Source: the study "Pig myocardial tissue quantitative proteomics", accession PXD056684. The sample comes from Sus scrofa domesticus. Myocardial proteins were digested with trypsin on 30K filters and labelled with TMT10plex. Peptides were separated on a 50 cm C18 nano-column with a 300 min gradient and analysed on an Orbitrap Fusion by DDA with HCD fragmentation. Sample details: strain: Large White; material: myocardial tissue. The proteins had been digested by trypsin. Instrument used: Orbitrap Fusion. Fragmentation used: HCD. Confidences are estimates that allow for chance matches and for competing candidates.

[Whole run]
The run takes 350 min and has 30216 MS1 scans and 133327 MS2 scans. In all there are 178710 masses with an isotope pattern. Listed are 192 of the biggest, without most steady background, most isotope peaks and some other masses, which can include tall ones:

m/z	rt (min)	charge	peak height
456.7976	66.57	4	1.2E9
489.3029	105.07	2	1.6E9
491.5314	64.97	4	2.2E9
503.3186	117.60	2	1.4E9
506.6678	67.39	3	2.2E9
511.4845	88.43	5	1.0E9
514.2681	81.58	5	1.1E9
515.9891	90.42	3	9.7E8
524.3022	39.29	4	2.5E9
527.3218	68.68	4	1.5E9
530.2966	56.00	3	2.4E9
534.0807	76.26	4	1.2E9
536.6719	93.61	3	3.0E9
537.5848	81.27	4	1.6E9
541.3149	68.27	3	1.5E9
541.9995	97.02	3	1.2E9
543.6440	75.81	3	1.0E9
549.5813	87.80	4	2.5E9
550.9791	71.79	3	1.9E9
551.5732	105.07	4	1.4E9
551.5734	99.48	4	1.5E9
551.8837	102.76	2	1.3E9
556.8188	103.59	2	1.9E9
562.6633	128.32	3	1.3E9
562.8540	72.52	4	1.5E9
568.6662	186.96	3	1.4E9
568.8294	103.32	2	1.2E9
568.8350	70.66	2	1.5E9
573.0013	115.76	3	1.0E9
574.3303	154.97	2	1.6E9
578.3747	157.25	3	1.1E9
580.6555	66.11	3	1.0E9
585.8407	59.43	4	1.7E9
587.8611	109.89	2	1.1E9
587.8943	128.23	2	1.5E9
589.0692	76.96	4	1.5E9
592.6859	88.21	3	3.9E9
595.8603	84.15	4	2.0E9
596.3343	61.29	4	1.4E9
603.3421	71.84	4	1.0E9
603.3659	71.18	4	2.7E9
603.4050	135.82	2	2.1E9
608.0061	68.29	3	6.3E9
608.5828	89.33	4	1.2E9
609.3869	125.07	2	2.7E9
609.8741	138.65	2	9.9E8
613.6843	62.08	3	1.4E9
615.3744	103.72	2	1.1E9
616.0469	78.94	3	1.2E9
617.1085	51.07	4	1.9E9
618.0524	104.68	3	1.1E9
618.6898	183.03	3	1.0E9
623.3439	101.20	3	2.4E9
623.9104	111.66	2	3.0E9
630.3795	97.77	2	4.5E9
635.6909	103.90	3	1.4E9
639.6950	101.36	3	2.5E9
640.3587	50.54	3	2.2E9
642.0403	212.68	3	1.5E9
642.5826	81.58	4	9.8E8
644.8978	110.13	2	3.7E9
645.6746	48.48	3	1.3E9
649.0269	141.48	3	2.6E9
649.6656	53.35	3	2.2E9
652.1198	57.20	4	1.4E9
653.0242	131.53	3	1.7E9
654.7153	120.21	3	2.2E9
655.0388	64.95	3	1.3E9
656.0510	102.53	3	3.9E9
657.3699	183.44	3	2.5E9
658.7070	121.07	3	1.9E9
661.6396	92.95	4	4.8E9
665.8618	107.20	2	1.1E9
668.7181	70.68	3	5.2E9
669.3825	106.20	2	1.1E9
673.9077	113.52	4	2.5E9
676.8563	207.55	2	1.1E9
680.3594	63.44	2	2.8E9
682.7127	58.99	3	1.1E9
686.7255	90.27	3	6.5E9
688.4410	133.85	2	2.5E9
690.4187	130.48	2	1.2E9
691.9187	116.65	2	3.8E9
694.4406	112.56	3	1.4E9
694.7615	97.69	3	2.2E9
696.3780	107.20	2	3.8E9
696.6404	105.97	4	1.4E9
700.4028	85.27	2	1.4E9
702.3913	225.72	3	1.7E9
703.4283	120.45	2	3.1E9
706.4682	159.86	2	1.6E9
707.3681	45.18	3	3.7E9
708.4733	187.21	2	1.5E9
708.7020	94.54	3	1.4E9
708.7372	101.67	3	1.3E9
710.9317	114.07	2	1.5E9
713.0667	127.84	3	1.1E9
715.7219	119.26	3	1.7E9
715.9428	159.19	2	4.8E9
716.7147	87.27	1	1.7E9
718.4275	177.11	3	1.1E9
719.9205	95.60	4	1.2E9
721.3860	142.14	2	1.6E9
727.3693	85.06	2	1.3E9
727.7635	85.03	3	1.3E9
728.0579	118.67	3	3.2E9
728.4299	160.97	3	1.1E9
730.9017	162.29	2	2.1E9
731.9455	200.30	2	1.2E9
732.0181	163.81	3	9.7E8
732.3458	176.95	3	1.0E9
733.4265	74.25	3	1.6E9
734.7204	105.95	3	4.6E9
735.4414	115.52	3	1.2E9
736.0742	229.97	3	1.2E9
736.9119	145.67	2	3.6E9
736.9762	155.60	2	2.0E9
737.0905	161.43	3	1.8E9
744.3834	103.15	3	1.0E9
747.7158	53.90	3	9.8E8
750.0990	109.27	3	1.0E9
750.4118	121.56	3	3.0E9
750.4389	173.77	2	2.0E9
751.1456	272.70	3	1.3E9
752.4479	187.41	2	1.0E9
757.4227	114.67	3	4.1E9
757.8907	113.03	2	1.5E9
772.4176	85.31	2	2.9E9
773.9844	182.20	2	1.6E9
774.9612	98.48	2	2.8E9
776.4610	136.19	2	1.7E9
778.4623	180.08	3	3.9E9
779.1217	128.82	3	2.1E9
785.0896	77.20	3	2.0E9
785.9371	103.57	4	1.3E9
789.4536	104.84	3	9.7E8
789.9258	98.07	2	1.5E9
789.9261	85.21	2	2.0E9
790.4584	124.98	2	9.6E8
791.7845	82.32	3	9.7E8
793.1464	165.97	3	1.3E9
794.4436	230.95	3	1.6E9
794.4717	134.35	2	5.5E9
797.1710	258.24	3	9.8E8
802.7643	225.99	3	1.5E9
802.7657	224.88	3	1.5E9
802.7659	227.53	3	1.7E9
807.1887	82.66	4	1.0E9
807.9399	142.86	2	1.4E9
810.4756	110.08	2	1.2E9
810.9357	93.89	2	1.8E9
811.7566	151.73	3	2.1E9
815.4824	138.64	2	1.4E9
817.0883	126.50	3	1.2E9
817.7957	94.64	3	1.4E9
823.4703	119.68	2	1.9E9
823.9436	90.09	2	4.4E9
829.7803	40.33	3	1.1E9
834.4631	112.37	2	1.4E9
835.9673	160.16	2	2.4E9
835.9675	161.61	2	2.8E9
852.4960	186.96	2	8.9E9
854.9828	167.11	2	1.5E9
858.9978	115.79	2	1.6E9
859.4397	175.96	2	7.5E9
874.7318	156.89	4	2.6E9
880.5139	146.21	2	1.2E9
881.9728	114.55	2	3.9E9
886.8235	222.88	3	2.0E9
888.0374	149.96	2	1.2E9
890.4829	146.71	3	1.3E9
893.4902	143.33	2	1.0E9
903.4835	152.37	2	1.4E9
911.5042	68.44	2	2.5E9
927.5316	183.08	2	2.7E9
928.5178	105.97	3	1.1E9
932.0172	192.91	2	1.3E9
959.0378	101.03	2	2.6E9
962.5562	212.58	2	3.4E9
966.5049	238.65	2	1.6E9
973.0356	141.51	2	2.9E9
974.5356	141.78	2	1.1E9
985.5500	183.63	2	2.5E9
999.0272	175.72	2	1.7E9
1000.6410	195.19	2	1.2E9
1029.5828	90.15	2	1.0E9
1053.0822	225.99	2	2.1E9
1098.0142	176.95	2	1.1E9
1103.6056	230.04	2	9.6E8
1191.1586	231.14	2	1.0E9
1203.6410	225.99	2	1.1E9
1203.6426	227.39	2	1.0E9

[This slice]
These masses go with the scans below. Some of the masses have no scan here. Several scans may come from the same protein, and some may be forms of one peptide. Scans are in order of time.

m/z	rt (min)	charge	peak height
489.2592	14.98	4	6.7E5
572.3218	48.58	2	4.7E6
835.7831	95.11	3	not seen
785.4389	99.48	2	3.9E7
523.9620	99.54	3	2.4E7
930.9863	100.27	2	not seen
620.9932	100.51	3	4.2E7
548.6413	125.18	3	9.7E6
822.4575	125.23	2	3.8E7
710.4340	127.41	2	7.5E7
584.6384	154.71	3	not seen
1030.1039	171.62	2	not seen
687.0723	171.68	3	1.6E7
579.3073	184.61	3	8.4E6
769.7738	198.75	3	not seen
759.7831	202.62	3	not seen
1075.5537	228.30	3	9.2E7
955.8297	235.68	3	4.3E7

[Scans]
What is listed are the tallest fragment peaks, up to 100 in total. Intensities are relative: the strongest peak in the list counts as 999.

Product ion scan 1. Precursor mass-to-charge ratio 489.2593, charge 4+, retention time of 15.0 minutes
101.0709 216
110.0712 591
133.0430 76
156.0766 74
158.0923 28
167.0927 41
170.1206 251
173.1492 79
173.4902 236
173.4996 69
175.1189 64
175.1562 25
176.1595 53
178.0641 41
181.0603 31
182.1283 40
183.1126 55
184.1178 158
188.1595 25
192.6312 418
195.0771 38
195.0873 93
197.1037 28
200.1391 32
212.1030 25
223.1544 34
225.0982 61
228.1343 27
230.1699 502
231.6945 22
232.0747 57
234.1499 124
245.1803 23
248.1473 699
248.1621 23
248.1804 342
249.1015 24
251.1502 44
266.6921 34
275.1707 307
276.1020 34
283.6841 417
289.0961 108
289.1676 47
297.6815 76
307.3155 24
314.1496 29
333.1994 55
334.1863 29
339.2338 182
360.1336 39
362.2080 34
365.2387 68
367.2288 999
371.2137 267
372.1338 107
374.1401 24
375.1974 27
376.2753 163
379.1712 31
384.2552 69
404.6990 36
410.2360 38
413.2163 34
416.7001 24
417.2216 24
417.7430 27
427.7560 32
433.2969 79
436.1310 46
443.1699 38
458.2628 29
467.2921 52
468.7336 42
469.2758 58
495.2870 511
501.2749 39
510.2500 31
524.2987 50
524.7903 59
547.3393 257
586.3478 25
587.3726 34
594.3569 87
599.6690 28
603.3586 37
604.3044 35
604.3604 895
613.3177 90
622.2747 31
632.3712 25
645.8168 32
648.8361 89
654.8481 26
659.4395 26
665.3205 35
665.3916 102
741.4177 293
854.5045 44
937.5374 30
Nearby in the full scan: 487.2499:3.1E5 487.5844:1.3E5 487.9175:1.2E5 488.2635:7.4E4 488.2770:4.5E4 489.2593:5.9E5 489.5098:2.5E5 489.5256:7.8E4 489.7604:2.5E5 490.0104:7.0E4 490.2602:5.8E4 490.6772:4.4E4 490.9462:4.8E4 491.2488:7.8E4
Fragment matches: y1 +K[TMT6plex] = 376.2753; y2 +G = 433.2969; y4 +GG = 547.3393; y5 +G = 604.3604; y6 +H = 741.4177; y6²⁺ = 371.2137; y7 +L = 854.5045; y7²⁺ = 427.7560; y8²⁺ +M[Oxidation] = 501.2749; b1 +[TMT6plex]-H = 367.2288; b1²⁺ = 184.1178; b2 +Q = 495.2870; b2²⁺ = 248.1473; b3 +V = 594.3569; b3²⁺ = 297.6815; b4 +A = 665.3916; b4²⁺ = 333.1994; b5²⁺ +C[Carbamidomethyl] = 413.2163; y8-CH4SO = 937.5374; y8-CH4SO²⁺ = 469.2758; b3-NH3²⁺ = 289.1676; b5-NH3²⁺ = 404.6990; b6-NH3²⁺ = 468.7336; a1 = 339.2338; a2 = 467.2921; int. HG-CO = 167.0927; int. HG = 195.0873; int. QV-CO = 200.1391; int. LH-CO = 223.1544; int. QV = 228.1343; int. AC[Carbamidomethyl] = 232.0747; int. LH = 251.1502; int. QM[Oxidation] = 276.1020; int. C[Carbamidomethyl]Q = 289.0961; int. AC[Carbamidomethyl]Q = 360.1336; int. C[Carbamidomethyl]QM[Oxidation] = 436.1310; Q immonium = 101.0709; H immonium = 110.0712; C(cam) immonium = 133.0430; tag ion = 230.1699
Best match: [TMT6plex]-HQVAC[Carbamidomethyl]QM[Oxidation]LHGGGGK[TMT6plex], 99%
Source protein: Carnitine O-acetyltransferase (A0A8D1T810)

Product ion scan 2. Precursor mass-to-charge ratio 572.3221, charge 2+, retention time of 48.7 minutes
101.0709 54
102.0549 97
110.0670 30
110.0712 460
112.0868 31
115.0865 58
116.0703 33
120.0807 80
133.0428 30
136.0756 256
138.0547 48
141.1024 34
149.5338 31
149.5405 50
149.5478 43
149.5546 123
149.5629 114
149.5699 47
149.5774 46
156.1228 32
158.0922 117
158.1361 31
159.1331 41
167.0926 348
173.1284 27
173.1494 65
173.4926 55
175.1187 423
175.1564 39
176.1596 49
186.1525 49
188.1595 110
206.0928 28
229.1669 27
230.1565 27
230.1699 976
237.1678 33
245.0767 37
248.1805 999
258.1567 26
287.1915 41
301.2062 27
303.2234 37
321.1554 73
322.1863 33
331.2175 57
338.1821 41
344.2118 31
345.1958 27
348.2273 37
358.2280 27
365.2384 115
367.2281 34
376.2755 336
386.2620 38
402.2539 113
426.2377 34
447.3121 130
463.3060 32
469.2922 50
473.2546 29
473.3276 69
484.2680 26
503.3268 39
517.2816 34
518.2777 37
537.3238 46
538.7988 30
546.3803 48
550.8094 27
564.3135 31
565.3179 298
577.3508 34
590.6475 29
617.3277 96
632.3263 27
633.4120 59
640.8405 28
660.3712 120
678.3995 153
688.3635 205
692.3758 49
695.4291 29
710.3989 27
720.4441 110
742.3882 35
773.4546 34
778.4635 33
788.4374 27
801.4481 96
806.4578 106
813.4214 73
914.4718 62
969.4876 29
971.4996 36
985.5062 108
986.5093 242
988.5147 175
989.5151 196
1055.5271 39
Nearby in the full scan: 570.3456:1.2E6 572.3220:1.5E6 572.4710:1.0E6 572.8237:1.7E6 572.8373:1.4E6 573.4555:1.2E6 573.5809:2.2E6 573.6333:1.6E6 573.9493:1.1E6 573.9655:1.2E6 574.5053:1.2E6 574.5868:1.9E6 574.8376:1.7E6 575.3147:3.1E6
Fragment matches: y1 +R = 175.1187; y2 +Y = 338.1821; y5 +YLQ = 742.3882; y6 +A = 813.4214; b1 +[TMT6plex]-T = 331.2175; b2 +A = 402.2539; b3 +Y = 565.3179; b4 +L = 678.3995; b5 +Q = 806.4578; y1-NH3 = 158.0922; y2-NH3 = 321.1554; a1 = 303.2234; a3 = 537.3238; a5 = 778.4635; Q immonium = 101.0709; R-NH3 immonium = 112.0868; Y immonium = 136.0756; tag ion = 230.1699
Best match: [TMT6plex]-TAYLQYR, 99%
Source protein: Carnitine O-acetyltransferase (A0A8D1T810)

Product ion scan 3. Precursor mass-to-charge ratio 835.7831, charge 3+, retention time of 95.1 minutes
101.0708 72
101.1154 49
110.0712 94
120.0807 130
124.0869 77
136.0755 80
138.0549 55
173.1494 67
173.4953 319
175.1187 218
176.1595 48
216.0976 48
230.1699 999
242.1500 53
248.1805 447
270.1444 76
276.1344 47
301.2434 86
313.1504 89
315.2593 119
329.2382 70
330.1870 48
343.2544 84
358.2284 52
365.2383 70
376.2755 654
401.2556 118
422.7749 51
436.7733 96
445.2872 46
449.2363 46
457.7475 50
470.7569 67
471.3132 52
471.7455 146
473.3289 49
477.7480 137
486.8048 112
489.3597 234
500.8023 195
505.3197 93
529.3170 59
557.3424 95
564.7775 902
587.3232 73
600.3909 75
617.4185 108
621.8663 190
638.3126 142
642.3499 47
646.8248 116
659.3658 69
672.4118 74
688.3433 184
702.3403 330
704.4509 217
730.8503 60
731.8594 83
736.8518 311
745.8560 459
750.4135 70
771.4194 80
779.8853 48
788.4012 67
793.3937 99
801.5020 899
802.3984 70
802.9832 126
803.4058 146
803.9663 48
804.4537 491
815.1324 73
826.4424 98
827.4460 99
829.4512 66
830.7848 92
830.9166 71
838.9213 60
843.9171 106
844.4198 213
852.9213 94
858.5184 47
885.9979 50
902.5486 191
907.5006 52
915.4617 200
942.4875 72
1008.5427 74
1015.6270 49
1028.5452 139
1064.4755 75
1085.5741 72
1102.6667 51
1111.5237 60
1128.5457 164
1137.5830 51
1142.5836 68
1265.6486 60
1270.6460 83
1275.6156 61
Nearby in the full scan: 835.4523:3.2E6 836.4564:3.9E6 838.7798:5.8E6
Fragment matches: y1 +K[TMT6plex] = 376.2755; y2 +I = 489.3597; y3 +Q = 617.4185; y4 +S = 704.4509; y5 +P = 801.5020; y5²⁺ = 401.2556; y6 +T = 902.5486; y7 +L = 1015.6270; y8 +S = 1102.6667; b4 = 659.3658; b4²⁺ = 330.1870; b7 +GPE = 942.4875; b7²⁺ = 471.7455; b9 +AD = 1128.5457; b9²⁺ = 564.7775; b10 +F = 1275.6156; b10²⁺ = 638.3126; b11²⁺ +Q = 702.3403; b12²⁺ +S = 745.8560; b13²⁺ +L = 802.3984; b14²⁺ +T = 852.9213; y3-NH3 = 600.3909; b9-NH3 = 1111.5237; b12-H2O²⁺ = 736.8518; b13-H2O²⁺ = 793.3937; b14-H2O²⁺ = 843.9171; int. QS = 216.0976; int. QI = 242.1500; int. FQ = 276.1344; int. PSQ = 313.1504; Q immonium = 101.0708; F immonium = 120.0807; tag ion = 230.1699; b14-H2O²⁺+i = 844.4198
Best match: [TMT6plex]-SRGEGPEADFQSLTPSQIK[TMT6plex], 99%
Source protein: DUF4706 domain-containing protein (A0A8D0MAH4)

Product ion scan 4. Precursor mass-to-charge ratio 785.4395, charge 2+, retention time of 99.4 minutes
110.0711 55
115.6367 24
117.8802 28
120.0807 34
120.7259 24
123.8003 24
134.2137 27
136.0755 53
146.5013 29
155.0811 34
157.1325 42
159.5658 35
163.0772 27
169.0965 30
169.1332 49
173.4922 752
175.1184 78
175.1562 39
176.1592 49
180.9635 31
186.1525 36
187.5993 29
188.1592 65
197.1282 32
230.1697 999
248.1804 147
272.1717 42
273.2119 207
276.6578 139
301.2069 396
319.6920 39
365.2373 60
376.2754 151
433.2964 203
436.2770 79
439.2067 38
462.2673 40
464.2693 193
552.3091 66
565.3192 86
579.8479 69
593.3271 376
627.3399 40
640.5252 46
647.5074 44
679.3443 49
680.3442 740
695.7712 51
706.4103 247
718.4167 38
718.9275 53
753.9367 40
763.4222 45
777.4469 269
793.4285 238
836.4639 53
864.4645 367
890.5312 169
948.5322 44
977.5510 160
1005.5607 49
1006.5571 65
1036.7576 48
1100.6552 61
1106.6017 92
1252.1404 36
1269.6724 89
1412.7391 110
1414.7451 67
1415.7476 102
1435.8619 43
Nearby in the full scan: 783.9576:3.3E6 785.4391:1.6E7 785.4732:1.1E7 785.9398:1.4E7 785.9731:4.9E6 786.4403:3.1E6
Fragment matches: y1 +K[TMT6plex] = 376.2754; y2 +G = 433.2964; y3 +C[Carbamidomethyl] = 593.3271; y4 +I = 706.4103; y5 +A = 777.4469; y6 +L = 890.5312; y7 +D = 1005.5607; y8 +T = 1106.6017; y9 +Y = 1269.6724; b1 +[TMT6plex]-A = 301.2069; b2 +Y = 464.2693; b3 +T = 565.3192; b4 +D = 680.3442; b5 +L = 793.4285; b6 +A = 864.4645; b7 +I = 977.5510; a1 = 273.2119; a2 = 436.2770; Y immonium = 136.0755; tag ion = 230.1697
Best match: [TMT6plex]-AYTDLAIC[Carbamidomethyl]GK[TMT6plex], 99%
Source protein: Carnitine O-acetyltransferase (A0A8D1T810)

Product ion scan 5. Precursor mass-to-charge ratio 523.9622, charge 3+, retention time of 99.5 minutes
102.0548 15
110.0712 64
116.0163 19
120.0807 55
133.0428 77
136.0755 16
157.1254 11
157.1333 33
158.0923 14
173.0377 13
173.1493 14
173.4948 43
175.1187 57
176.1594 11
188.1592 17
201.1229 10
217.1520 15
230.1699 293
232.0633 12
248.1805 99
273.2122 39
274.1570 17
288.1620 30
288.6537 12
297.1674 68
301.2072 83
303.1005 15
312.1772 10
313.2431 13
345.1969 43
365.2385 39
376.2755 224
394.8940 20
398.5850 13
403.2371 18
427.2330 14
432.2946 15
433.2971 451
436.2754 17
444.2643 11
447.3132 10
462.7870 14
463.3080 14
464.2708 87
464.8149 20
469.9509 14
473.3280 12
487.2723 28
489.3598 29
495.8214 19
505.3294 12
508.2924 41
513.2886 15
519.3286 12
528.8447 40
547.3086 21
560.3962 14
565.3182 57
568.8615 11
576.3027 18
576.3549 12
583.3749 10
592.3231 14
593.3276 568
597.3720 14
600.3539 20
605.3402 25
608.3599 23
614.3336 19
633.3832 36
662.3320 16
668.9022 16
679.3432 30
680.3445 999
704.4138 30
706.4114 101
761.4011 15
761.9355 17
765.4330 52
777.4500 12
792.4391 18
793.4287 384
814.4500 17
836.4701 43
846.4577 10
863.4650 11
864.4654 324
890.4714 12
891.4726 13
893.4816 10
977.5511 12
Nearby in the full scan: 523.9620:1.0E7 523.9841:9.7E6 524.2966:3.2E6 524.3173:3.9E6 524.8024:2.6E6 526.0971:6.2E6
Same neutral mass as scan 4, in a different charge state and at about the same time. Shared peaks include that scan's b5, b6, b7, y1, y2, y3, y4 and y5.
Fragment matches: y1 +K[TMT6plex] = 376.2755; y2 +G = 433.2971; y2²⁺ = 217.1520; y3 +C[Carbamidomethyl] = 593.3276; y3²⁺ = 297.1674; y4 +I = 706.4114; y5 +A = 777.4500; b1 +[TMT6plex]-A = 301.2072; b2 +Y = 464.2708; b3 +T = 565.3182; b4 +D = 680.3445; b5 +L = 793.4287; b6 +A = 864.4654; b7 +I = 977.5511; y3-NH3 = 576.3027; y3-NH3²⁺ = 288.6537; y4-NH3²⁺ = 345.1969; b3-H2O = 547.3086; b4-H2O = 662.3320; b6-H2O = 846.4577; a1 = 273.2122; a2 = 436.2754; a5 = 765.4330; a6 = 836.4701; C(cam) immonium = 133.0428; Y immonium = 136.0755; tag ion = 230.1699
Best match: [TMT6plex]-AYTDLAIC[Carbamidomethyl]GK[TMT6plex], 99%
Source protein: Carnitine O-acetyltransferase (A0A8D1T810)

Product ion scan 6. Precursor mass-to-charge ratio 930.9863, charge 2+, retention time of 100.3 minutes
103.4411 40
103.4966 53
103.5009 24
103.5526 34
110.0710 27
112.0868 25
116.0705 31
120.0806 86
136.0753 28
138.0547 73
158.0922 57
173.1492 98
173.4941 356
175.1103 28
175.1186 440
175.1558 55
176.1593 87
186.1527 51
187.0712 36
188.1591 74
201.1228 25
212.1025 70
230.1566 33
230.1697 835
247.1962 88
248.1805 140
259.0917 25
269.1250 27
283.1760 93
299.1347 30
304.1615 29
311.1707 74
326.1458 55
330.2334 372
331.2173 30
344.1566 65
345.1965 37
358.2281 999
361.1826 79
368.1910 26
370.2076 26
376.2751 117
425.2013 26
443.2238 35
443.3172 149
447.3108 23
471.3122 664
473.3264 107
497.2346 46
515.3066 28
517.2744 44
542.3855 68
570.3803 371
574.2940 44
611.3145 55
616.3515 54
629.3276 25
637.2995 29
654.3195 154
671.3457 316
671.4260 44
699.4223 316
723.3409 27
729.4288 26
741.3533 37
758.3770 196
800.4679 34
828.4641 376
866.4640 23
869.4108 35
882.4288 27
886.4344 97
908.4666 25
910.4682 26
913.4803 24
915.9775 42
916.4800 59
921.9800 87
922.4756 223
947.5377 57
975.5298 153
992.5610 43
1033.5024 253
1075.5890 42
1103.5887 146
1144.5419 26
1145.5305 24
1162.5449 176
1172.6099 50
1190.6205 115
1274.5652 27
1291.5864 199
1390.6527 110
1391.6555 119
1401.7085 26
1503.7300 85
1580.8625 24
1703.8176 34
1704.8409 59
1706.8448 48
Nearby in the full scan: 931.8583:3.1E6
Fragment matches: y1 +R = 175.1186; y2 +E = 304.1615; y3 +G = 361.1826; y5 +GV = 517.2744; y6 +G = 574.2940; y7 +P = 671.3457; y8 +S = 758.3770; y9 +Q = 886.4344; y10 +F = 1033.5024; y11 +E = 1162.5449; y12 +E = 1291.5864; y13 +V = 1390.6527; y14 +L = 1503.7300; b1 +[TMT6plex]-Q = 358.2281; b2 +L = 471.3122; b3 +V = 570.3803; b4 +E = 699.4223; b5 +E = 828.4641; b6 +F = 975.5298; b7 +Q = 1103.5887; b8 +S = 1190.6205; b11 +PGG = 1401.7085; y1-NH3 = 158.0922; y3-NH3 = 344.1566; y4-NH3 = 443.2238; y7-NH3 = 654.3195; y8-NH3 = 741.3533; y9-NH3 = 869.4108; y11-H2O = 1144.5419; y12-NH3 = 1274.5652; b8-H2O = 1172.6099; a1 = 330.2334; a2 = 443.3172; a3 = 542.3855; a4 = 671.4260; a5 = 800.4679; a6 = 947.5377; a7 = 1075.5890; prec-H2O²⁺ = 921.9800; prec-NH3²⁺ = 922.4756; int. GE = 187.0712; int. PGG = 212.1025; int. EE = 259.0917; int. SPGG = 299.1347; int. PGGV = 311.1707; int. PGGVG = 368.1910; int. PGGVGE = 497.2346; R-NH3 immonium = 112.0868; F immonium = 120.0806; tag ion = 230.1697; y13+i = 1391.6555
Best match: [TMT6plex]-QLVEEFQSPGGVGER, 99%
Source protein: Carnitine O-acetyltransferase (A0A8D1T810)

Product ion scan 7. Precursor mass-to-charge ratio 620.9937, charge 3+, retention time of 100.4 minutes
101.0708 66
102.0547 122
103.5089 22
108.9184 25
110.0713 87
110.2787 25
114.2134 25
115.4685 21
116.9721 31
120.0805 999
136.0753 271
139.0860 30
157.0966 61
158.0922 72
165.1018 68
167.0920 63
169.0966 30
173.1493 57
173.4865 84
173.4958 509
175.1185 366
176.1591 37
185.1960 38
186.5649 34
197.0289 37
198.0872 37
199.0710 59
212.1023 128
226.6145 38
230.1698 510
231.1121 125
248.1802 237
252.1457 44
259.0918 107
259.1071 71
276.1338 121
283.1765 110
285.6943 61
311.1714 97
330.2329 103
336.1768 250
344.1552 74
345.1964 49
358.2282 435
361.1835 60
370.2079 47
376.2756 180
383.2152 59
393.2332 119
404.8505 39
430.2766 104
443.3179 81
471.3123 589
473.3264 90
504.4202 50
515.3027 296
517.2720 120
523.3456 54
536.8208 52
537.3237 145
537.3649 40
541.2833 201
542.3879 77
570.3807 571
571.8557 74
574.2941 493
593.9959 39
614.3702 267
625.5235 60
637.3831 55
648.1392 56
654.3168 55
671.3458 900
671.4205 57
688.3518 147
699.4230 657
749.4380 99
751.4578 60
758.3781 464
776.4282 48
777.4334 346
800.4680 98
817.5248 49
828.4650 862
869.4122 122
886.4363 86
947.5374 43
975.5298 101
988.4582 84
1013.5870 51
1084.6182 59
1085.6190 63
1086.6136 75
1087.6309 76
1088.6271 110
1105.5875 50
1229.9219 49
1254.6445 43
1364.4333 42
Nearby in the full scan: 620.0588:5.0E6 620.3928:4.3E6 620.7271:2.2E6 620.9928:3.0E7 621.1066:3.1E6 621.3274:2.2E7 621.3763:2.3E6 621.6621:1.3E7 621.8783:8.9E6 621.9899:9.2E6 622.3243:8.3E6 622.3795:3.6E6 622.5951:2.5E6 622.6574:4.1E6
The same neutral mass as scan 6, at another charge and at about the same time. Recurring here: that scan's b6, y1, y3, y5, y6, y7, y8 and y9.
Fragment matches: y1 +R = 175.1185; y3 +GE = 361.1835; y5 +GV = 517.2720; y6 +G = 574.2941; y7 +P = 671.3458; y7²⁺ = 336.1768; y8 +S = 758.3781; y9 +Q = 886.4363; b1 +[TMT6plex]-Q = 358.2282; b2 +L = 471.3123; b3 +V = 570.3807; b4 +E = 699.4230; b5 +E = 828.4650; b6 +F = 975.5298; y1-NH3 = 158.0922; y3-NH3 = 344.1552; y7-NH3 = 654.3168; y9-NH3 = 869.4122; a1 = 330.2329; a2 = 443.3179; a3 = 542.3879; a5 = 800.4680; a6 = 947.5374; int. GV = 157.0966; int. PGG = 212.1023; int. EE = 259.0918; int. FQ = 276.1338; int. PGGV = 311.1714; Q immonium = 101.0708; E immonium = 102.0547; F immonium = 120.0805; tag ion = 230.1698
Best match: [TMT6plex]-QLVEEFQSPGGVGER, 99%
Source protein: Carnitine O-acetyltransferase (A0A8D1T810)
Probable co-eluting peptide: [TMT6plex]-LGDVYVNDAFGTAHR (3+), giving y3 = 383.2152; b3 = 515.3027; y5 = 541.2833; b4 = 614.3702; y6 = 688.3518; b5 = 777.4334; y9 = 988.4582

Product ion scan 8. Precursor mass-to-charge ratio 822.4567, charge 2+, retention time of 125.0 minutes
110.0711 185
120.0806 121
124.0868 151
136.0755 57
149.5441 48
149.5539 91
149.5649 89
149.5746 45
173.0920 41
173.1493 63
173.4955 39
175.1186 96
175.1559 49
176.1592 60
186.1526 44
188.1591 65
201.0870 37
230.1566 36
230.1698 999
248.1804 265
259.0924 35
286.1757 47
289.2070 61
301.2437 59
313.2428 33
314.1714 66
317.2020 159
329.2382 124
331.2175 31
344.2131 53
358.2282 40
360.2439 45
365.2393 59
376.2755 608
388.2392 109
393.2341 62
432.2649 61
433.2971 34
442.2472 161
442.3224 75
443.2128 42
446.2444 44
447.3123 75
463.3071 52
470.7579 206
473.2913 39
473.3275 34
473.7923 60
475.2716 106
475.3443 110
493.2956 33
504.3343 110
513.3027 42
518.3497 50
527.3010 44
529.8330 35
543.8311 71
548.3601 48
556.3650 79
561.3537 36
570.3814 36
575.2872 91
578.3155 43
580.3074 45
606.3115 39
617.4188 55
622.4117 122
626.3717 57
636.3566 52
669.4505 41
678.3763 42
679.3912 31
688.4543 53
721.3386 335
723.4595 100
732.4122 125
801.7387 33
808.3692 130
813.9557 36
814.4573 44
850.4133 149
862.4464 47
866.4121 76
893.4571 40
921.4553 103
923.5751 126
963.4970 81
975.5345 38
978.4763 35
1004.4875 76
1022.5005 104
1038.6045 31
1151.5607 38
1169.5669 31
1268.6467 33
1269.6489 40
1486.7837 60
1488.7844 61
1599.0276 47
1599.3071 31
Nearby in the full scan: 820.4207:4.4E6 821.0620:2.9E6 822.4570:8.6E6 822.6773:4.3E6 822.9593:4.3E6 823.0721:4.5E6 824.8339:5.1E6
Fragment matches: y1 +K[TMT6plex] = 376.2755; y2 +V = 475.3443; y3 +F = 622.4117; y4 +T = 723.4595; y6 +SL = 923.5751; y7 +D = 1038.6045; b1 +[TMT6plex]-S = 317.2020; b2 +A = 388.2392; b3 +S = 475.2716; b4 +M = 606.3115; b5 +D = 721.3386; b6 +S = 808.3692; b7 +L = 921.4553; b8 +T = 1022.5005; b9 +F = 1169.5669; b10 +V = 1268.6467; b8-H2O = 1004.4875; b9-H2O = 1151.5607; a1 = 289.2070; a2 = 360.2439; a4 = 578.3155; a7 = 893.4571; F immonium = 120.0806; tag ion = 230.1698; b10+i = 1269.6489
Best match: [TMT6plex]-SASMDSLTFVK[TMT6plex], 99%
Source protein: Carnitine O-acetyltransferase (A0A8D1T810)

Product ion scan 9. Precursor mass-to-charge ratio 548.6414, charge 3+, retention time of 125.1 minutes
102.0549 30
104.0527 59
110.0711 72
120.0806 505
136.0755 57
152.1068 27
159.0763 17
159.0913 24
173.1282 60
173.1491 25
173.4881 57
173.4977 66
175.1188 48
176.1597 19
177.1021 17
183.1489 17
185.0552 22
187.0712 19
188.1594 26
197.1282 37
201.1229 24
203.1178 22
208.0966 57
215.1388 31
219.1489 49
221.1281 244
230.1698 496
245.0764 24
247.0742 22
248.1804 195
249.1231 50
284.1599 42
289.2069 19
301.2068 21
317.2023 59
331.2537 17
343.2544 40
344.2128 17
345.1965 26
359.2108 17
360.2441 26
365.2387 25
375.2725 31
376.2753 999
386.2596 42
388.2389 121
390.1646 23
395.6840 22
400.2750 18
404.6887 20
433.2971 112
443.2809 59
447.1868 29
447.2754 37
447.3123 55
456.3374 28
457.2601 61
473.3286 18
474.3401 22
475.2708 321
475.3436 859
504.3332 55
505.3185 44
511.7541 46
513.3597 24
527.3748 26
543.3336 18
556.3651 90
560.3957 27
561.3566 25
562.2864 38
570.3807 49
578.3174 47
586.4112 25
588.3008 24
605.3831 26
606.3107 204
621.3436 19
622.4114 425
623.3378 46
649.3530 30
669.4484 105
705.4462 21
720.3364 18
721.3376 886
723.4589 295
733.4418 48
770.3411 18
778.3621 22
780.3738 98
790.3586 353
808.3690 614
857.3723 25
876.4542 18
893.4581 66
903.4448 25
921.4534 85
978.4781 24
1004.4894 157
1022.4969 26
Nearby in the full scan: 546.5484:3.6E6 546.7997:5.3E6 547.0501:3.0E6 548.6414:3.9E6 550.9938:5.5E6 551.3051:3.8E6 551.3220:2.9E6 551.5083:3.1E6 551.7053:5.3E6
The same neutral mass as scan 8, in a different charge state and at about the same time. Recurring here: that scan's b5, b6, b7, b8, y1, y2, y3 and y4.
Fragment matches: y1 +K[TMT6plex] = 376.2753; y2 +V = 475.3436; y3 +F = 622.4114; y4 +T = 723.4589; b1 +[TMT6plex]-S = 317.2023; b2 +A = 388.2389; b3 +S = 475.2708; b4 +M = 606.3107; b5 +D = 721.3376; b6 +S = 808.3690; b7 +L = 921.4534; b8 +T = 1022.4969; y3-NH3 = 605.3831; y4-H2O = 705.4462; b3-H2O = 457.2601; b4-H2O = 588.3008; b6-H2O = 790.3586; b7-H2O = 903.4448; b8-H2O = 1004.4894; a1 = 289.2069; a2 = 360.2441; a3 = 447.2754; a4 = 578.3174; a6 = 780.3738; a7 = 893.4581; int. AS = 159.0763; int. SL-CO = 173.1282; int. LT-H2O = 197.1282; int. SL = 201.1229; int. LT = 215.1388; int. TF-CO = 221.1281; int. MD = 247.0742; int. TF = 249.1231; int. MDSL = 447.1868; M immonium = 104.0527; F immonium = 120.0806; tag ion = 230.1698
Best match: [TMT6plex]-SASMDSLTFVK[TMT6plex], 99%
Source protein: Carnitine O-acetyltransferase (A0A8D1T810)

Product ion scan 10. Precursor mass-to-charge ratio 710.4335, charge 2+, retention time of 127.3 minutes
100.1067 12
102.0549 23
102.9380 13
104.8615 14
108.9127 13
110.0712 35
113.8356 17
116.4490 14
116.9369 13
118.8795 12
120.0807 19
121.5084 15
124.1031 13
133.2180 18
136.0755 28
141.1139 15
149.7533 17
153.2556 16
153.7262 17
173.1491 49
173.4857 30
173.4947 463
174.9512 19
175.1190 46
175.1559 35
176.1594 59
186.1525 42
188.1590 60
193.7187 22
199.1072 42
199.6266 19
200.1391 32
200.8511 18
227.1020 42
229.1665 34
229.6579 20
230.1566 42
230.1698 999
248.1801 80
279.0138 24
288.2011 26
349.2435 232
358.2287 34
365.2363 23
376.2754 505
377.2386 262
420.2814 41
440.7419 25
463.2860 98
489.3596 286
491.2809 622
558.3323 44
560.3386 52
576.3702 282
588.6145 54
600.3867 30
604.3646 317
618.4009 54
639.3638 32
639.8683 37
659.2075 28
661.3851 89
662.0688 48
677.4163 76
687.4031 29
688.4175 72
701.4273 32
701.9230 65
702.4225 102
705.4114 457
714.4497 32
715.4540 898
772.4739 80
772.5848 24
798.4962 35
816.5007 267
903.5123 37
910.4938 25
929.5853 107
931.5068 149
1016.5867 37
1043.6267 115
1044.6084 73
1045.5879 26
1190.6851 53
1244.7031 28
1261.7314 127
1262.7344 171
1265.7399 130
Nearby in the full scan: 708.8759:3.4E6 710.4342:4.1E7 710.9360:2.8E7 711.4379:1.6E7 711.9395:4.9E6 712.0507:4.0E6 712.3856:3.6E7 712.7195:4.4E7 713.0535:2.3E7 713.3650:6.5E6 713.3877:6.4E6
Fragment matches: y1 +K[TMT6plex] = 376.2754; y2 +I = 489.3596; y3 +E = 618.4009; y4 +P = 715.4540; y4²⁺ = 358.2287; y5 +T = 816.5007; y6 +I = 929.5853; y7 +N = 1043.6267; b1 +[TMT6plex]-F = 377.2386; b2 +N = 491.2809; b3 +I = 604.3646; b4 +T = 705.4114; b6 +PE = 931.5068; y3-H2O = 600.3867; y5-H2O = 798.4962; b4-H2O = 687.4031; a1 = 349.2435; a2 = 463.2860; a3 = 576.3702; a4 = 677.4163; a6 = 903.5123; prec-H2O²⁺ = 701.4273; prec-NH3²⁺ = 701.9230; int. TP = 199.1072; int. PE = 227.1020; E immonium = 102.0549; F immonium = 120.0807; tag ion = 230.1698; prec-NH3²⁺+i = 702.4225
Best match: [TMT6plex]-FNITPEIK[TMT6plex], 99%
Source protein: Carnitine O-acetyltransferase (A0A8D1T810)

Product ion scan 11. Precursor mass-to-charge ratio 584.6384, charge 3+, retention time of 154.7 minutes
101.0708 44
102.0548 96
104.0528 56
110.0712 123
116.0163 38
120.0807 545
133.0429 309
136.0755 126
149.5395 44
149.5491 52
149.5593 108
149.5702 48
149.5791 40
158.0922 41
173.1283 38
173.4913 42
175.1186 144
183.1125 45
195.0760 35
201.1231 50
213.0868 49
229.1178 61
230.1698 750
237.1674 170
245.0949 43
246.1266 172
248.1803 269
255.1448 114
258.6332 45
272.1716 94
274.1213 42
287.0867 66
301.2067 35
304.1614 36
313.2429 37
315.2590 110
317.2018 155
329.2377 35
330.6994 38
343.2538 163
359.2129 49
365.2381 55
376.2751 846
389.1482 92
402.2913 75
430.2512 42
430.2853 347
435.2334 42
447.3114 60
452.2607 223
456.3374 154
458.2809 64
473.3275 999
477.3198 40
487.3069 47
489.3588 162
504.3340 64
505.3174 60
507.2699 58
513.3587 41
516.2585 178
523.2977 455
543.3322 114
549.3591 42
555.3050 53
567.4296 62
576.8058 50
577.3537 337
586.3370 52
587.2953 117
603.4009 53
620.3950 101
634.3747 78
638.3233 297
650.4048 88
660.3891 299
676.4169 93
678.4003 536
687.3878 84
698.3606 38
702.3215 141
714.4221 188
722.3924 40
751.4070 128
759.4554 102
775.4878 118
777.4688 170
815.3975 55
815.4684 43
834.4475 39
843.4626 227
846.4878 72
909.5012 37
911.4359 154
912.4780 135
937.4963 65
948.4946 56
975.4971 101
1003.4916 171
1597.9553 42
Fragment matches: y1 +R = 175.1186; y2 +P = 272.1716; y4 +PM[Oxidation] = 516.2585; y4²⁺ = 258.6332; y5 +A = 587.2953; y6 +D = 702.3215; b1 +[TMT6plex]-S = 317.2018; b2 +I = 430.2853; b3 +F = 577.3537; b4 +T = 678.4003; b5 +V = 777.4688; b6 +C[Carbamidomethyl] = 937.4963; y1-NH3 = 158.0922; y2-NH3 = 255.1448; y4-CH4SO = 452.2607; y5-CH4SO = 523.2977; y6-CH4SO = 638.3233; y7-CH4SO = 751.4070; y8-CH4SO = 911.4359; b4-H2O = 660.3891; b5-H2O = 759.4554; a2 = 402.2913; a3 = 549.3591; a4 = 650.4048; a6 = 909.5012; int. C[Carbamidomethyl]LD = 389.1482; M immonium = 104.0528; F immonium = 120.0807; C(cam) immonium = 133.0429; tag ion = 230.1698
Best match: [TMT6plex]-SIFTVC[Carbamidomethyl]LDAPM[Oxidation]PR, 99%
Source protein: Carnitine O-acetyltransferase (A0A8D1T810)

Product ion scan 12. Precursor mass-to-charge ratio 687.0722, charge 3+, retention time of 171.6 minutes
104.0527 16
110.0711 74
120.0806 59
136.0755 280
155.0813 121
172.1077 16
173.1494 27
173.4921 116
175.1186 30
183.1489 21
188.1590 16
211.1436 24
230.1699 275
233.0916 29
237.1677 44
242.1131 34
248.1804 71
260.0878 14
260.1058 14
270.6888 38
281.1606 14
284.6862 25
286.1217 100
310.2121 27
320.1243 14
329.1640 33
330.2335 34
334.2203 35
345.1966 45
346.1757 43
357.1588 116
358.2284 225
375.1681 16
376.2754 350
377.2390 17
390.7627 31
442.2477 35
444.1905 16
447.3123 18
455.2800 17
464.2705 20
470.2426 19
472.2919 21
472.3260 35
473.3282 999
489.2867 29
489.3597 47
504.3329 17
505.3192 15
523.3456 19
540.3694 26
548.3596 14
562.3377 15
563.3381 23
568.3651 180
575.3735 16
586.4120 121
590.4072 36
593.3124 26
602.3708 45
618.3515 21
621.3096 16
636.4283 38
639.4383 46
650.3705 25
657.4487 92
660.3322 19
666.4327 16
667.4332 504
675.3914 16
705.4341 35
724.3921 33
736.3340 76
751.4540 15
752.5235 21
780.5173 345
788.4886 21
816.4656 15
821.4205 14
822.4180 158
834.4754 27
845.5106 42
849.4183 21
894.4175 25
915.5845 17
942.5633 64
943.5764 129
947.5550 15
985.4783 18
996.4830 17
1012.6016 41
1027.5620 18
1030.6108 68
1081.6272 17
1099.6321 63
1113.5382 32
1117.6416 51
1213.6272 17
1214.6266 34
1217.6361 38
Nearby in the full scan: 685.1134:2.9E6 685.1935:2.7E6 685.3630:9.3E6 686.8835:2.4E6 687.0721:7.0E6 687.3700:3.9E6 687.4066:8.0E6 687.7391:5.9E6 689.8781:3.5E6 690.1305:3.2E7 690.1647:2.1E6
Fragment matches: y1 +K[TMT6plex] = 376.2754; y2 +P = 473.3282; y2²⁺ = 237.1677; y3 +L = 586.4120; y4 +A = 657.4487; y5 +M = 788.4886; y6 +G = 845.5106; y7 +P = 942.5633; b1 +[TMT6plex]-Q = 358.2284; b2 +P = 455.2800; b3 +L = 568.3651; b4 +V = 667.4332; b5 +I = 780.5173; b6 +Y = 943.5764; b7 +S = 1030.6108; b8 +S = 1117.6416; y4-H2O = 639.4383; b7-H2O = 1012.6016; b8-H2O = 1099.6321; a1 = 330.2335; a3 = 540.3694; a5 = 752.5235; a6 = 915.5845; int. PG = 155.0813; int. PL-CO = 183.1489; int. PL = 211.1436; int. SPG = 242.1131; int. GMA = 260.1058; int. PGM = 286.1217; int. PLV = 310.2121; int. PGMA = 357.1588; int. PGMAL = 470.2426; M immonium = 104.0527; Y immonium = 136.0755; tag ion = 230.1699
Best match: [TMT6plex]-QPLVIYSSPGMALPK[TMT6plex], 99%
Source protein: Carnitine O-acetyltransferase (A0A8D1T810)

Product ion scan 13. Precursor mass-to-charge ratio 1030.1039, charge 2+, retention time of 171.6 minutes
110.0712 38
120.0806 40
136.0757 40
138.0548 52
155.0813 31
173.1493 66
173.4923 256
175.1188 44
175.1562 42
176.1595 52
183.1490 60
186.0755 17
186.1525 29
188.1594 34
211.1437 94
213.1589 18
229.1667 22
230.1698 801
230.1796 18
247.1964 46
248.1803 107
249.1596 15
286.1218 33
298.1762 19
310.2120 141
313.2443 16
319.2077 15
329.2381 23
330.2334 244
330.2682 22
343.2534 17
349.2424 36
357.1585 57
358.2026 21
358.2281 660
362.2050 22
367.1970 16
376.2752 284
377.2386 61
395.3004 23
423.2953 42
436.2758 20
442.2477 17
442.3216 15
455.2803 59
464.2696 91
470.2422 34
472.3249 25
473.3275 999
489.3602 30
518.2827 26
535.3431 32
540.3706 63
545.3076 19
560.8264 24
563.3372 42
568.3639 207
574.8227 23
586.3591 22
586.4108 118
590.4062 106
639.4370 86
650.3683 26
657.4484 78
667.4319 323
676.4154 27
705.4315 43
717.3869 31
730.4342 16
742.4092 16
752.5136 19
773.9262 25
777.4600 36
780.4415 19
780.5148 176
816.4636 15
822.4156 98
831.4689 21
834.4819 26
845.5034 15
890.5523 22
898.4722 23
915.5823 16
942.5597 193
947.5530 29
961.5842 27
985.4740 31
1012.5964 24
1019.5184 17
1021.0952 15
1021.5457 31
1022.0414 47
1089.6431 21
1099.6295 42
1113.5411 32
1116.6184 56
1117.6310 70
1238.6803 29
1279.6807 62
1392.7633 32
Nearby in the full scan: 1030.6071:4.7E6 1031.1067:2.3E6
The same neutral mass as scan 12, in a different charge state and at about the same time. The peaks in common include that scan's b5, b8, y1, y2, y3, y4, y6 and y7.
Fragment matches: y1 +K[TMT6plex] = 376.2752; y2 +P = 473.3275; y3 +L = 586.4108; y4 +A = 657.4484; y6 +GM = 845.5034; y7 +P = 942.5597; y9 +SS = 1116.6184; y10 +Y = 1279.6807; y11 +I = 1392.7633; b1 +[TMT6plex]-Q = 358.2281; b2 +P = 455.2803; b3 +L = 568.3639; b4 +V = 667.4319; b5 +I = 780.5148; b8 +YSS = 1117.6310; y4-H2O = 639.4370; b7-H2O = 1012.5964; b8-H2O = 1099.6295; a1 = 330.2334; a3 = 540.3706; a8 = 1089.6431; prec-H2O²⁺ = 1021.0952; int. PG = 155.0813; int. PL-CO = 183.1490; int. PL = 211.1437; int. LV = 213.1589; int. PGM = 286.1218; int. PLV = 310.2120; int. PGMA = 357.1585; int. PLVI = 423.2953; int. PGMAL = 470.2422; int. PLVIY = 586.3591; Y immonium = 136.0757; tag ion = 230.1698
Best match: [TMT6plex]-QPLVIYSSPGMALPK[TMT6plex], 99%
Source protein: Carnitine O-acetyltransferase (A0A8D1T810)

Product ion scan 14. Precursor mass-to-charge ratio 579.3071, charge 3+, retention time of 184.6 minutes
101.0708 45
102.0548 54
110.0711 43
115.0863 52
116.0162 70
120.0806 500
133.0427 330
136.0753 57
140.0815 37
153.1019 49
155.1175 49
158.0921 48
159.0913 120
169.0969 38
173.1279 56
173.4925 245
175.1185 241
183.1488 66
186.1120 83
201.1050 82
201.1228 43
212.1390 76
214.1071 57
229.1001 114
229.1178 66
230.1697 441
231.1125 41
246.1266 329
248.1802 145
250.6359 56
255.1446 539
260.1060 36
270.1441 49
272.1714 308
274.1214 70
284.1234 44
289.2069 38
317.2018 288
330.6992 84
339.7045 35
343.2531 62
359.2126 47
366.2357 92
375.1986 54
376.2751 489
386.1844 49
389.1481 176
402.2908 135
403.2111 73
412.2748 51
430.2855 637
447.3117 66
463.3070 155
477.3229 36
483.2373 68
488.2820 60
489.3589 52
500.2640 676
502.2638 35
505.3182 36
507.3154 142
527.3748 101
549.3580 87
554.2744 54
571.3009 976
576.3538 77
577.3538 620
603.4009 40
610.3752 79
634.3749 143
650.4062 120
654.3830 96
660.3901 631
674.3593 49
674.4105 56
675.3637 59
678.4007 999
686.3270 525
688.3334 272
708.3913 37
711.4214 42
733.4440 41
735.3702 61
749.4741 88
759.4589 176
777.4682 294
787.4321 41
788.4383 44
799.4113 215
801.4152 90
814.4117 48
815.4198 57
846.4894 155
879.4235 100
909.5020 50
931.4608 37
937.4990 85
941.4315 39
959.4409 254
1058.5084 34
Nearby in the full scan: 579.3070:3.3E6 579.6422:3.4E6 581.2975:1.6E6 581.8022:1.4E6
Against scan 11, this peptide measures about 15.99 Da lighter. Recurring here: scan 11's b1, b2, b3, b4, b5, b6, y1 and y2. Moved by the same mass, divided by the ion's charge: that scan's y4 to 500.2640, y4²⁺ to 250.6359, y5 to 571.3009, y6 to 686.3270.
Fragment matches: y1 +R = 175.1185; y2 +P = 272.1714; y3 +M = 403.2111; y4 +P = 500.2640; y4²⁺ = 250.6359; y5 +A = 571.3009; y6 +D = 686.3270; y7 +L = 799.4113; y8 +C[Carbamidomethyl] = 959.4409; y9 +V = 1058.5084; b1 +[TMT6plex]-S = 317.2018; b2 +I = 430.2855; b3 +F = 577.3538; b4 +T = 678.4007; b5 +V = 777.4682; b6 +C[Carbamidomethyl] = 937.4990; y1-NH3 = 158.0921; y2-NH3 = 255.1446; y3-NH3 = 386.1844; y4-NH3 = 483.2373; y5-NH3 = 554.2744; y8-H2O = 941.4315; b2-H2O = 412.2748; b4-H2O = 660.3901; b5-H2O = 759.4589; a1 = 289.2069; a2 = 402.2908; a3 = 549.3580; a4 = 650.4062; a5 = 749.4741; a6 = 909.5020; int. AP = 169.0969; int. TV-CO = 173.1279; int. PM-CO = 201.1050; int. TV = 201.1228; int. PM = 229.1001; int. LD = 229.1178; int. C[Carbamidomethyl]L-CO = 246.1266; int. VC[Carbamidomethyl] = 260.1060; int. C[Carbamidomethyl]L = 274.1214; int. DAP = 284.1234; int. C[Carbamidomethyl]LD = 389.1481; F immonium = 120.0806; C(cam) immonium = 133.0427; tag ion = 230.1697
Best match: [TMT6plex]-SIFTVC[Carbamidomethyl]LDAPMPR, 99%
Source protein: Carnitine O-acetyltransferase (A0A8D1T810)

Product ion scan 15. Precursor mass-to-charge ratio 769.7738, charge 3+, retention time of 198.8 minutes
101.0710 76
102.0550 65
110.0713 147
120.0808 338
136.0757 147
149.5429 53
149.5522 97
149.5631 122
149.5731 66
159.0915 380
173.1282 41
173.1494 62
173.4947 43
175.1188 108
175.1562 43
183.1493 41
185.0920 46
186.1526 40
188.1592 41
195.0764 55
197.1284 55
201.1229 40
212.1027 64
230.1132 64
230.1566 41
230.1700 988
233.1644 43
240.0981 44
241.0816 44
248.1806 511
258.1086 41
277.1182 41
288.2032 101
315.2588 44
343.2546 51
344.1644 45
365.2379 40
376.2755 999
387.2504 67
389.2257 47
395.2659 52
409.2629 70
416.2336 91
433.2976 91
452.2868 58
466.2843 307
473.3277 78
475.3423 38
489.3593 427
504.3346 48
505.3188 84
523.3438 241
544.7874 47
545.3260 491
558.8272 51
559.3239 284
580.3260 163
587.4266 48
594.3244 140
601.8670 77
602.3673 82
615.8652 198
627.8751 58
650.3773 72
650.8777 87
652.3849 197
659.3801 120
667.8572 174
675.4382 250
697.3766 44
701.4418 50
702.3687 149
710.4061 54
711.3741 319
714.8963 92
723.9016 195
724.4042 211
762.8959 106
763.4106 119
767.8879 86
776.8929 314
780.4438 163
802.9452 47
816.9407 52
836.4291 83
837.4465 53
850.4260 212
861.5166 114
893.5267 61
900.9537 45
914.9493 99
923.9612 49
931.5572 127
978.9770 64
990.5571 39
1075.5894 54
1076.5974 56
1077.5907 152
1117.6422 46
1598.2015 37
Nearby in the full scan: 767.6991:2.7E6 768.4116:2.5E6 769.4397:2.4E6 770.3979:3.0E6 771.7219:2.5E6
Fragment matches: y1 +K[TMT6plex] = 376.2755; y2 +L = 489.3593; y3 +W = 675.4382; y4 +W = 861.5166; y5 +E = 990.5571; y6 +S = 1077.5907; b1 +[TMT6plex]-K[TMT6plex] = 587.4266; b3²⁺ +TE = 409.2629; b4 +N = 931.5572; b4²⁺ = 466.2843; b5 +W = 1117.6422; b5²⁺ = 559.3239; b6²⁺ +L = 615.8652; b7²⁺ +S = 659.3801; b8²⁺ +E = 723.9016; b9²⁺ +W = 816.9407; b7-H2O²⁺ = 650.3773; b8-H2O²⁺ = 714.8963; E immonium = 102.0550; W immonium = 159.0915; tag ion = 230.1700; b7-H2O²⁺+i = 650.8777; b8²⁺+i = 724.4042
Best match: [TMT6plex]-K[TMT6plex]TENWLSEWWLK[TMT6plex], 99%
Source protein: Carnitine O-acetyltransferase (A0A8D1T810)

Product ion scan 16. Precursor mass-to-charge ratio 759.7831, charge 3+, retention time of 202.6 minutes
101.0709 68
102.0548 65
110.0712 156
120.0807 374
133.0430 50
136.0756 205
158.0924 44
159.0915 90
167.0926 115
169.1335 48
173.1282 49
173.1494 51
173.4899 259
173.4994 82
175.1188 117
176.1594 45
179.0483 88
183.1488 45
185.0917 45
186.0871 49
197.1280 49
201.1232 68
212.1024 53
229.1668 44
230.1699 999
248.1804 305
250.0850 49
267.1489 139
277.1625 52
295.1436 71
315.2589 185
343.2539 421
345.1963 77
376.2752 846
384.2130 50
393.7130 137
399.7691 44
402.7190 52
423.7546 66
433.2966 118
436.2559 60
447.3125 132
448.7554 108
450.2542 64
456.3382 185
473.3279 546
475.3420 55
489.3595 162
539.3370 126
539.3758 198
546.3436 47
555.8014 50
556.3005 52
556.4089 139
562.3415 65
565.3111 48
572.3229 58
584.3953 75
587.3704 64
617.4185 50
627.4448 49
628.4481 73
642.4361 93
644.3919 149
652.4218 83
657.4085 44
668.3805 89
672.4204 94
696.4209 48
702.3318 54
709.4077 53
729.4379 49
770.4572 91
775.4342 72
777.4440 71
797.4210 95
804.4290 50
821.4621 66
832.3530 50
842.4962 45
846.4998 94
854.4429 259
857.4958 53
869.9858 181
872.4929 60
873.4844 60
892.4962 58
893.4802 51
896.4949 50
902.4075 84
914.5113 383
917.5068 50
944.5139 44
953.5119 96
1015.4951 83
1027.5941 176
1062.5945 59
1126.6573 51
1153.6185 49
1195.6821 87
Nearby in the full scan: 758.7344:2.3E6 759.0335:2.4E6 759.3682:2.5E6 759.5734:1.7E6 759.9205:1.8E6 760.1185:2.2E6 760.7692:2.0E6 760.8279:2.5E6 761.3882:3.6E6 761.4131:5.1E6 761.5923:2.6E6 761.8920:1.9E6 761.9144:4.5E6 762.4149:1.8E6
Fragment matches: y1 +K[TMT6plex] = 376.2752; y2 +L = 489.3595; y3 +Y = 652.4218; y4 +H[Carbamidomethyl] = 846.4998; y4²⁺ = 423.7546; y11²⁺ = 821.4621; y12²⁺ +P = 869.9858; b1 +[TMT6plex]-L = 343.2539; b3 +PV = 539.3758; a1 = 315.2589; int. PPLQ = 436.2559; Q immonium = 101.0709; H immonium = 110.0712; Y immonium = 136.0756; tag ion = 230.1699
Best match: [TMT6plex]-LPVPPLQQTLDH[Carbamidomethyl]YLK[TMT6plex], 90%
Source protein: Carnitine O-acetyltransferase (A0A8D1T810)

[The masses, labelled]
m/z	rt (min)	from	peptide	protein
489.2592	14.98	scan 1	[TMT6plex]-HQVAC[Carbamidomethyl]QM[Oxidation]LHGGGGK[TMT6plex]	Carnitine O-acetyltransferase (A0A8D1T810)
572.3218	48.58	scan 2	[TMT6plex]-TAYLQYR	Carnitine O-acetyltransferase (A0A8D1T810)
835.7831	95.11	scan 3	[TMT6plex]-SRGEGPEADFQSLTPSQIK[TMT6plex]	DUF4706 domain-containing protein (A0A8D0MAH4)
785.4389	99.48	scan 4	[TMT6plex]-AYTDLAIC[Carbamidomethyl]GK[TMT6plex]	Carnitine O-acetyltransferase (A0A8D1T810)
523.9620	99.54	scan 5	[TMT6plex]-AYTDLAIC[Carbamidomethyl]GK[TMT6plex]	Carnitine O-acetyltransferase (A0A8D1T810)
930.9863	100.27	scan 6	[TMT6plex]-QLVEEFQSPGGVGER	Carnitine O-acetyltransferase (A0A8D1T810)
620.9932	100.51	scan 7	[TMT6plex]-QLVEEFQSPGGVGER	Carnitine O-acetyltransferase (A0A8D1T810)
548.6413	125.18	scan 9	[TMT6plex]-SASMDSLTFVK[TMT6plex]	Carnitine O-acetyltransferase (A0A8D1T810)
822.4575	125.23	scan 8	[TMT6plex]-SASMDSLTFVK[TMT6plex]	Carnitine O-acetyltransferase (A0A8D1T810)
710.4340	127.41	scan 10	[TMT6plex]-FNITPEIK[TMT6plex]	Carnitine O-acetyltransferase (A0A8D1T810)
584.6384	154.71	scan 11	[TMT6plex]-SIFTVC[Carbamidomethyl]LDAPM[Oxidation]PR	Carnitine O-acetyltransferase (A0A8D1T810)
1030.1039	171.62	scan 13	[TMT6plex]-QPLVIYSSPGMALPK[TMT6plex]	Carnitine O-acetyltransferase (A0A8D1T810)
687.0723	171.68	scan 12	[TMT6plex]-QPLVIYSSPGMALPK[TMT6plex]	Carnitine O-acetyltransferase (A0A8D1T810)
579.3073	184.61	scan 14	[TMT6plex]-SIFTVC[Carbamidomethyl]LDAPMPR	Carnitine O-acetyltransferase (A0A8D1T810)
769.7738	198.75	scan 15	[TMT6plex]-K[TMT6plex]TENWLSEWWLK[TMT6plex]	Carnitine O-acetyltransferase (A0A8D1T810)
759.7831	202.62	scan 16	[TMT6plex]-LPVPPLQQTLDH[Carbamidomethyl]YLK[TMT6plex]	Carnitine O-acetyltransferase (A0A8D1T810)
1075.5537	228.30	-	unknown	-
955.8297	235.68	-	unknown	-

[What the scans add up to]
- Scans 1, 2, 4, 5, 6, 7, 8, 9, 10, 11, 12, 13, 14, 15 and 16: 10 peptides of Carnitine O-acetyltransferase (A0A8D1T810). These scans cover residues 38-52, 68-82, 93-126, 282-294, 302-315, 383-390, 470-480 and 505-514 of its 626 residues.